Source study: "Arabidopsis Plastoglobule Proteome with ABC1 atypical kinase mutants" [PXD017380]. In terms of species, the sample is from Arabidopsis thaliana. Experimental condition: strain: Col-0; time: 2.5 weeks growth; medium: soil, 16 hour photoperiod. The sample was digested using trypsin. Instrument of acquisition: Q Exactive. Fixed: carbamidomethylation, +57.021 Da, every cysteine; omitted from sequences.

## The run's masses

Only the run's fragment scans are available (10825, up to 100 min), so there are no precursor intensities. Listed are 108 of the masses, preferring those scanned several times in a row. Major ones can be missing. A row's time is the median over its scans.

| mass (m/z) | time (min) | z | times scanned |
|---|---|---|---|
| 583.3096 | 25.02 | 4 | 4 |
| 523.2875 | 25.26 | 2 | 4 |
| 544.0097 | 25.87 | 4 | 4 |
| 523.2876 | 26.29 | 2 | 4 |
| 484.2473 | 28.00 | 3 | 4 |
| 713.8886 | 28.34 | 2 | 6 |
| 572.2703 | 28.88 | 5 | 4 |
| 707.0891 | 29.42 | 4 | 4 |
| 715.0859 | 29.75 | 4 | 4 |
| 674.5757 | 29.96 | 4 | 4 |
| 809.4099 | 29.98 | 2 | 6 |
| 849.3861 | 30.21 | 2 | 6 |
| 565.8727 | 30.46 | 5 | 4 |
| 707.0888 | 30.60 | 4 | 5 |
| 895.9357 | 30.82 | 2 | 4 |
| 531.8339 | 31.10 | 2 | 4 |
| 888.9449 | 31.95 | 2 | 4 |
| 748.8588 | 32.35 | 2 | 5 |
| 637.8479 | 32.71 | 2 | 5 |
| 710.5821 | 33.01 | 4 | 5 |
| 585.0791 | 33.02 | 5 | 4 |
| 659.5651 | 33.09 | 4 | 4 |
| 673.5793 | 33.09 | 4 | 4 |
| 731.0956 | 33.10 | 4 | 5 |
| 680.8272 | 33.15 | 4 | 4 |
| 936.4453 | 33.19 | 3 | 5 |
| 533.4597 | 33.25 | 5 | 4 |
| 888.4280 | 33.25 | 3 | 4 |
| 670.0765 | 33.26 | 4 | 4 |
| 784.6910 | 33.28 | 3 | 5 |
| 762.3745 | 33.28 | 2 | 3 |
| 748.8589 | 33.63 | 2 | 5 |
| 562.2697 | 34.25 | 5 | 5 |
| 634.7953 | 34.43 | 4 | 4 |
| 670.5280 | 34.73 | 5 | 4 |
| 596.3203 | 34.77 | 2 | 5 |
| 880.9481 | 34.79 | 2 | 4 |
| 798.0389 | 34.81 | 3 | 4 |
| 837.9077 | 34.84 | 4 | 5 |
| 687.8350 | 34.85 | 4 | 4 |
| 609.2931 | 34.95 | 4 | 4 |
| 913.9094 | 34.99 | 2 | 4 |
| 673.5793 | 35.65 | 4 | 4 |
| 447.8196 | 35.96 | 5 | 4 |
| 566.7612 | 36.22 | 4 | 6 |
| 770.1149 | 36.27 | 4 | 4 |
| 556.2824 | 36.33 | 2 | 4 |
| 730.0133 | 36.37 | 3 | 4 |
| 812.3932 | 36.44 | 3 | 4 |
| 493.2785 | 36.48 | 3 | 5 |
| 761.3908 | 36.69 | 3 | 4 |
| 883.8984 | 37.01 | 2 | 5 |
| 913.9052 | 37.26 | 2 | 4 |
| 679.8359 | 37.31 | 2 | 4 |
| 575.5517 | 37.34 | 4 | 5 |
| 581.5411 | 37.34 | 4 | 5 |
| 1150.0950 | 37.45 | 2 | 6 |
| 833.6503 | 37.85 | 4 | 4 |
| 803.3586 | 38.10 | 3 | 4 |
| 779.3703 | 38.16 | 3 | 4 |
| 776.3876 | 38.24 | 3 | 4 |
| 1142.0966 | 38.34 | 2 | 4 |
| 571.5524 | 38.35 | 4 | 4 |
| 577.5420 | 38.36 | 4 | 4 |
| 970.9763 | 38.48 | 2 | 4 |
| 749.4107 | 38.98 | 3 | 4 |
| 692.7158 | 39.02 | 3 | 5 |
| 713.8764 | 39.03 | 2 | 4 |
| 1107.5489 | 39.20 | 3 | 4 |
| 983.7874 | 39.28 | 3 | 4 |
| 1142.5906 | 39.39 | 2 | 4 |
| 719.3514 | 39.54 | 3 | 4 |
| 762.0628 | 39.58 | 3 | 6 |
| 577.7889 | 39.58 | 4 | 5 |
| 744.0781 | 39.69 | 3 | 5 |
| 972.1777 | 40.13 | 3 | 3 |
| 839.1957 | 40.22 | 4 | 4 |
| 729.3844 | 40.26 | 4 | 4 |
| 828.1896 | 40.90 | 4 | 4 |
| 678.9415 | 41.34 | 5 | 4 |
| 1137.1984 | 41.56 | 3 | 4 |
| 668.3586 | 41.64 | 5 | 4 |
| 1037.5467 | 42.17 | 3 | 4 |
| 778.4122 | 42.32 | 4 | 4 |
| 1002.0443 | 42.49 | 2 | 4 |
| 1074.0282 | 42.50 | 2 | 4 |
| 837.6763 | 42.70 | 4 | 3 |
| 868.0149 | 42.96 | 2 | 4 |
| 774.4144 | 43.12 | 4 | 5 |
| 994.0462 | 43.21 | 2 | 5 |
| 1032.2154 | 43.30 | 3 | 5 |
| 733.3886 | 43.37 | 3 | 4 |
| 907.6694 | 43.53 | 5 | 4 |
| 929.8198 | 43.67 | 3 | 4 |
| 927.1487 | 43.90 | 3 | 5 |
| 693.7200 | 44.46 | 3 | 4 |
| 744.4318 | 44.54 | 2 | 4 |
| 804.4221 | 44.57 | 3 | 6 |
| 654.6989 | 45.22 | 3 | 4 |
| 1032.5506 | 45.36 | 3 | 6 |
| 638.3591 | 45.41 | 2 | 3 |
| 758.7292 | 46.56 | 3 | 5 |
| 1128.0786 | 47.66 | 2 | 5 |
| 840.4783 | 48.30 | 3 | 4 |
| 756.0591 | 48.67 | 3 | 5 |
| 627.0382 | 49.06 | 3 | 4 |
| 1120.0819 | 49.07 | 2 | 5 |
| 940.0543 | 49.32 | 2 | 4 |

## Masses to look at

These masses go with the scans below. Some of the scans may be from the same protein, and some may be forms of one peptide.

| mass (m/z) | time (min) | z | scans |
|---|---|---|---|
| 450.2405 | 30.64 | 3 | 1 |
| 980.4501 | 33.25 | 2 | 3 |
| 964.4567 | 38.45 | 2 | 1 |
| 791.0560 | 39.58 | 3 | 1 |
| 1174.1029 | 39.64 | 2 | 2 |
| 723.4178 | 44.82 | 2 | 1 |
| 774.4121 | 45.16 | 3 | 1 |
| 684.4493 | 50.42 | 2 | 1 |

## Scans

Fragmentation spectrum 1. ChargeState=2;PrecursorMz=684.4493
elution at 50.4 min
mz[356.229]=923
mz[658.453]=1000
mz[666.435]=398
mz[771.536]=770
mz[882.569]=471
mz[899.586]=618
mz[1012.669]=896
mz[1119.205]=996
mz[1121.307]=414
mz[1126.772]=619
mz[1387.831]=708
Labelled peaks: y_6 (658.453); y_7 +L (771.536); y_8 +Q (899.586); y_9 +L (1012.669); y_8-17 (882.569)
Matches:
#1 IELLQLATLLLK - strong, 90%
Protein: Uncharacterized protein (C24_LOCUS7997, A0A5S9WZ03)

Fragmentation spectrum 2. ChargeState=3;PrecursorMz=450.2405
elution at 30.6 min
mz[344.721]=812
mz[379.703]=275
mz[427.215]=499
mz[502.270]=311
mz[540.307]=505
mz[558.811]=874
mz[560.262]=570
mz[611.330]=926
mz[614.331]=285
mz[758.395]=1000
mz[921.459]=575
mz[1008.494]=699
Labelled peaks: y_5 (611.330); y_6 +F (758.395); y_6^2 (379.703); y_7 +Y (921.459); y_8 +S (1008.494); y_9-17^2 (560.262)
Matches:
#1 LVQSYFALHDR - strong, 90%
Protein: Uncharacterized protein (C24_LOCUS7997, A0A5S9WZ03)

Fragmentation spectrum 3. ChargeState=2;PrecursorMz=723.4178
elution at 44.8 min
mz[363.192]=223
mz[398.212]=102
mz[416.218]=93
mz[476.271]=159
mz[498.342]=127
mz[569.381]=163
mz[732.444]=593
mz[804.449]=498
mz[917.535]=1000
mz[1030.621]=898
Labelled peaks: y_3 +SEK (363.192); y_4 +L (476.271); y_7 +NTL (804.449); y_8 +L (917.535); y_9 +I (1030.621); b_4 (416.218); b_4-18 (398.212)
Matches:
#1 SVTQILNTLLSEK - strong, 90%
Protein: Uncharacterized protein (C24_LOCUS7997, A0A5S9WZ03)

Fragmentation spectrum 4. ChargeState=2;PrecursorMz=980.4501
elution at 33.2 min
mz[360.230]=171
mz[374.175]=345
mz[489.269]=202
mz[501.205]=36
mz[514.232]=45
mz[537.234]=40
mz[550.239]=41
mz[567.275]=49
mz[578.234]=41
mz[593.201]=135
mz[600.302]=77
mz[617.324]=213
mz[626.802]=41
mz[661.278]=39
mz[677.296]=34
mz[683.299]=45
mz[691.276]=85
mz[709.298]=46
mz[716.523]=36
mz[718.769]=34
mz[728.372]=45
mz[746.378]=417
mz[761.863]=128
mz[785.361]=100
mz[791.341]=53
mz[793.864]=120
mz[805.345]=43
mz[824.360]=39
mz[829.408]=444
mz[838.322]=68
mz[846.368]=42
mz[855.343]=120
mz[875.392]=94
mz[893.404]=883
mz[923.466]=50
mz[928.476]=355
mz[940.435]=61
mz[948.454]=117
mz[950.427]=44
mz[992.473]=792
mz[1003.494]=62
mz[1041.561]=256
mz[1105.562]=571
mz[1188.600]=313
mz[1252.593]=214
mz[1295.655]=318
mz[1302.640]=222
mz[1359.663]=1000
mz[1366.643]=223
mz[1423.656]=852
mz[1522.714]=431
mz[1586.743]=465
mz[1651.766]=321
Labelled peaks: y_3 +NVK (360.230); y_4 +E (489.269); y_5 +Q (617.324); y_6 +E (746.378); y_7 +M[+15.9949] (893.404); y_8 +V (992.473); y_9 +L (1105.562); y_10 +M[+15.9949] (1252.593); y_10^2 (626.802); y_11 +N (1366.643); y_12 +G (1423.656); y_13 +Y (1586.743); y_13^2 (793.864); b_3 +LME (374.175); b_4 +Y (537.234); b_7 +GNM[+15.9949] (855.343); y_5-17 (600.302); y_6-18 (728.372); y_7-64 (829.408); y_7-18 (875.392); y_8-64 (928.476); y_9-64 (1041.561); y_10-64 (1188.600); y_11-64 (1302.640); y_12-64 (1359.663); y_13-64^2 (761.863); y_13-17^2 (785.361); y_14-64 (1651.766); b_6-17 (691.276); b_7-64 (791.341); b_7-17 (838.322); b_8-18 (950.427); b_9-64 (1003.494); p-64^2 (948.454)
Matches:
#1 LMEYGNM[+15.9949]LVM[+15.9949]EQENVK - very strong, 99%
Protein: Ribulose bisphosphate carboxylase/oxygenase activase, chloroplastic (RCA, P10896)

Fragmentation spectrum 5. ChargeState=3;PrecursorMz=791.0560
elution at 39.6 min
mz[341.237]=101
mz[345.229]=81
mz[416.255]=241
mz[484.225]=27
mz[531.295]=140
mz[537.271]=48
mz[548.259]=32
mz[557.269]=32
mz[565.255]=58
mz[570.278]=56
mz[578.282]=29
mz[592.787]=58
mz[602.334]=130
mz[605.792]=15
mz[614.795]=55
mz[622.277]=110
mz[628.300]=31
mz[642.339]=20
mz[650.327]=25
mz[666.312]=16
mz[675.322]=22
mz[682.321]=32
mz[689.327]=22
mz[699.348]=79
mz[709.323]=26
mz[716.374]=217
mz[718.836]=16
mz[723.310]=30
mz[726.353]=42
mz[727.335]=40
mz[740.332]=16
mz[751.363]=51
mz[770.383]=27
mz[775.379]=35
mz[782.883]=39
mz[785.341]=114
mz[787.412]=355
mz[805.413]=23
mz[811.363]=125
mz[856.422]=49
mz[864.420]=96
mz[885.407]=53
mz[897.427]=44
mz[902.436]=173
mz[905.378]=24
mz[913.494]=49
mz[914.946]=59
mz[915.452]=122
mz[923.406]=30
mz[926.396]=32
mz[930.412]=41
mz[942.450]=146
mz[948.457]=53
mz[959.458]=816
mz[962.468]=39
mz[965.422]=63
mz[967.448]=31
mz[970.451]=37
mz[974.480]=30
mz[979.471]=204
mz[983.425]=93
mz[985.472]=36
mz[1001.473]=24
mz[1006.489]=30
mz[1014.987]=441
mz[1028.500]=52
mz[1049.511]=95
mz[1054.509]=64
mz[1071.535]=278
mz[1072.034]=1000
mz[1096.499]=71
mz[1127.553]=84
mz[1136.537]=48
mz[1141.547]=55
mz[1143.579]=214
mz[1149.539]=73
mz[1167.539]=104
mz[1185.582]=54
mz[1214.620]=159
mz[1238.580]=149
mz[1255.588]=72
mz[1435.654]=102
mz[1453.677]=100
Labelled peaks: y_3 +IGR (345.229); y_4 +A (416.255); y_5 +D (531.295); y_6 +A (602.334); y_7 +N (716.374); y_8 +A (787.412); y_9 +D[+23.9581] (926.396); y_10 +G (983.425); y_11 +L (1096.499); y_12 +A (1167.539); y_13 +A (1238.580); y_15 +SQ (1453.677); y_15^2 (727.335); y_22^2 (1136.537); b_6 (642.339); b_7 +Y (805.413); y_7-17 (699.348); y_8-17 (770.383); y_10-18 (965.422); y_12-18 (1149.539); y_14-17^2 (675.322); y_15-18 (1435.654); y_15-17^2 (718.836); y_16-17^2 (775.379); y_17-18^2 (856.422); y_22-18^2 (1127.553)
Matches:
#1 VQLAETYLSQAALGDANADAIGR with an aluminium ion in place of three protons (+23.958 Da) (unlocalised) - strong, 90%
Protein: Ribulose bisphosphate carboxylase/oxygenase activase, chloroplastic (RCA, P10896)

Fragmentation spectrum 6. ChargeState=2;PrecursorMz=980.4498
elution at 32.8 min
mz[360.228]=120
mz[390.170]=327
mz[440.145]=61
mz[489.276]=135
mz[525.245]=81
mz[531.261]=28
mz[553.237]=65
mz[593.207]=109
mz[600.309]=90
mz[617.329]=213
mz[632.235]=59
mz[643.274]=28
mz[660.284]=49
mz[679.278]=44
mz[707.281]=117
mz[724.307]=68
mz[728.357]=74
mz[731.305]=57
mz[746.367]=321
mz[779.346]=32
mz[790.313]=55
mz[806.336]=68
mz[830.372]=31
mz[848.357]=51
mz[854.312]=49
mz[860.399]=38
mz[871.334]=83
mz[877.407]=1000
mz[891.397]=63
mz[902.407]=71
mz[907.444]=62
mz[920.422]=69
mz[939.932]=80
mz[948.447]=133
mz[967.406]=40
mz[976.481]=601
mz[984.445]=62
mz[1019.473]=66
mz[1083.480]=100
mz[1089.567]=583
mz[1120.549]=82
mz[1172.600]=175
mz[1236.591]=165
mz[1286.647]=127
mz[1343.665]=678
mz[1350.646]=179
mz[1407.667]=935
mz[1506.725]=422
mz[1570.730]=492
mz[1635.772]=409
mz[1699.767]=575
Same precursor as scan 4 and at about the same time. A modification may sit on another residue here, which would move the fragments between the two sites. Recurring here: that scan's y_3, y_4, y_5 and y_6.
Labelled peaks: y_3 +NVK (360.228); y_4 +E (489.276); y_5 +Q (617.329); y_6 +E (746.367); y_7 +M (877.407); y_8 +V (976.481); y_9 +L (1089.567); y_10 +M[+15.9949] (1236.591); y_11 +N (1350.646); y_12 +G (1407.667); y_13 +Y (1570.730); y_14 +E (1699.767); b_3 +LM[+15.9949]E (390.170); b_4 +Y (553.237); b_6 +GN (724.307); b_7 +M[+15.9949] (871.334); b_9 +LV (1083.480); y_5-17 (600.309); y_6-18 (728.357); y_7-17 (860.399); y_10-64 (1172.600); y_11-64 (1286.647); y_12-64 (1343.665); y_13-64 (1506.725); y_14-64 (1635.772); b_6-17 (707.281); b_7-17 (854.312); b_8-64 (920.422); b_8-17 (967.406); p-64^2 (948.447)
Matches:
#1 LM[+15.9949]EYGNM[+15.9949]LVMEQENVK - very strong, 99%
Protein: Ribulose bisphosphate carboxylase/oxygenase activase, chloroplastic (RCA, P10896)

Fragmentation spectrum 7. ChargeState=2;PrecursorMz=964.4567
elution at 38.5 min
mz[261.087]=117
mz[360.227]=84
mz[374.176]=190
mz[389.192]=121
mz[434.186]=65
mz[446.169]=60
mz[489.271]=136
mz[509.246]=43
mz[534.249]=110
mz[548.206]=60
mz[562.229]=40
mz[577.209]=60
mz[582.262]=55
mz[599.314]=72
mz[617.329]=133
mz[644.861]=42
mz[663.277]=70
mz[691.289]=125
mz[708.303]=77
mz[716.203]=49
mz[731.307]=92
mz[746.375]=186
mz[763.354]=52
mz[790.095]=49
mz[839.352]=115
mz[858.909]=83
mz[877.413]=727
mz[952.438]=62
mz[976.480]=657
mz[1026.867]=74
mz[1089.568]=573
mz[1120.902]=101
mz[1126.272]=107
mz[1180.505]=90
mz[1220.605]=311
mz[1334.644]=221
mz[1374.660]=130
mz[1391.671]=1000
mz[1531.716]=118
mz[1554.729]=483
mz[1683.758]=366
Relative to scan 6, the neutral mass is about 31.99 Da lighter. The peaks in common include scan 6's y_3, y_4, y_5, y_6, y_7, y_8 and y_9. Shifted by that mass: that scan's b_7 to 839.352.
Labelled peaks: y_3 +NVK (360.227); y_4 +E (489.271); y_5 +Q (617.329); y_6 +E (746.375); y_7 +M (877.413); y_8 +V (976.480); y_9 +L (1089.568); y_10 +M (1220.605); y_11 +N (1334.644); y_12 +G (1391.671); y_13 +Y (1554.729); y_14 +E (1683.758); b_3 +LME (374.176); b_6 +YGN (708.303); b_7 +M (839.352); b_8 +L (952.438); y_5-18 (599.314); y_12-17 (1374.660); b_6-17 (691.289)
Matches:
#1 LMEYGNMLVMEQENVK - very strong, 99%
Protein: Ribulose bisphosphate carboxylase/oxygenase activase, chloroplastic (RCA, P10896)

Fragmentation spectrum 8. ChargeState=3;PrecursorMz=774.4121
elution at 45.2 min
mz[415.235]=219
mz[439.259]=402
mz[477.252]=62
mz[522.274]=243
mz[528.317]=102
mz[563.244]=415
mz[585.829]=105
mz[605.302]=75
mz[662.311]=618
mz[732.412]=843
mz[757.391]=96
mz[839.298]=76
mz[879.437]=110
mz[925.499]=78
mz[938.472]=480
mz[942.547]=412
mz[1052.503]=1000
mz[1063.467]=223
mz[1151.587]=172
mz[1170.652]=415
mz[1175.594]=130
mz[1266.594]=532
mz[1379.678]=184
Labelled peaks: y_5 (563.244); y_6 +V (662.311); y_8 +YL (938.472); y_9 +N (1052.503); y_10 +V (1151.587); y_11 +D (1266.594); y_12 +I (1379.678); b_5 (522.274); b_7 +PI (732.412); b_9 +PL (942.547); b_11 +ID (1170.652); y_7-18 (757.391); b_9-17 (925.499); int PLID (439.259)
Matches:
#1 NPNPVPIPLIDVNYLVESDGR - strong, 90%
Protein: hypothetical protein (AT9943_LOCUS9383, A0A7G2EKA0)

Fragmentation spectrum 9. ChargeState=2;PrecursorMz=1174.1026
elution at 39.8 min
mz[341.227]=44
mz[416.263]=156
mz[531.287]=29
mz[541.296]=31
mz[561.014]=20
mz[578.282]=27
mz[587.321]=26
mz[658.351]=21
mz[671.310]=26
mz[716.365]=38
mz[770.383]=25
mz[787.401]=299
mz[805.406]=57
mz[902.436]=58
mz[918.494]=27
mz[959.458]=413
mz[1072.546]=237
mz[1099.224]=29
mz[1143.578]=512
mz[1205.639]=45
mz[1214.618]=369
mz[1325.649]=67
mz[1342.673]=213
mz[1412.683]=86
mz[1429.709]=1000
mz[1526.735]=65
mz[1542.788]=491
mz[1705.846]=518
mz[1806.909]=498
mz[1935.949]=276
Relative to scan 5, the neutral mass is about 23.96 Da lighter. Recurring here: that scan's b_7, y_4, y_5, y_7 and y_8. Shifted by that mass: scan 5's y_9 to 902.436, y_10 to 959.458, y_11 to 1072.546, y_12 to 1143.578, y_13 to 1214.618.
Labelled peaks: y_4 (416.263); y_5 +D (531.287); y_7 +NA (716.365); y_8 +A (787.401); y_9 +D (902.436); y_10 +G (959.458); y_11 +L (1072.546); y_12 +A (1143.578); y_13 +A (1214.618); y_14 +Q (1342.673); y_15 +S (1429.709); y_16 +L (1542.788); y_17 +Y (1705.846); y_18 +T (1806.909); y_19 +E (1935.949); b_5 (541.296); b_7 +TY (805.406); b_8 +L (918.494); y_8-17 (770.383); y_14-17 (1325.649); y_15-17 (1412.683)
Matches:
#1 VQLAETYLSQAALGDANADAIGR - very strong, 99%
Protein: Ribulose bisphosphate carboxylase/oxygenase activase, chloroplastic (RCA, P10896)

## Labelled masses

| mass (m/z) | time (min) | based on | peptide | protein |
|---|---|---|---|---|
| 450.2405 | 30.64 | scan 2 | LVQSYFALHDR | Uncharacterized protein (A0A5S9WZ03) |
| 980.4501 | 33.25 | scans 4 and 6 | LM[+15.9949]EYGNM[+15.9949]LVMEQENVK | RCA |
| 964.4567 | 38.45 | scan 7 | LMEYGNMLVMEQENVK | RCA |
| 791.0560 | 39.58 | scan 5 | VQLAETYLSQAALGDANADAIGR plus an aluminium ion in place of three protons (+23.958 Da), site not determined | RCA |
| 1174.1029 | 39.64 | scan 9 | VQLAETYLSQAALGDANADAIGR | RCA |
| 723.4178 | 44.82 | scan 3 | SVTQILNTLLSEK | Uncharacterized protein (A0A5S9WZ03) |
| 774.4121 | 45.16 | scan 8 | NPNPVPIPLIDVNYLVESDGR | hypothetical protein (A0A7G2EKA0) |
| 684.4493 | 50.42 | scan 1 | IELLQLATLLLK | Uncharacterized protein (A0A5S9WZ03) |

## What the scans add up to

- Scans 1, 2 and 3: 3 peptides of Uncharacterized protein (C24_LOCUS7997, A0A5S9WZ03). These scans cover residues 1809-1820, 2337-2349 and 2819-2829 of its 3858 residues.
- Scans 4, 5, 6, 7 and 9: 2 peptides of Ribulose bisphosphate carboxylase/oxygenase activase, chloroplastic (RCA, P10896). These scans cover residues 393-408 and 410-432 of its 474 residues.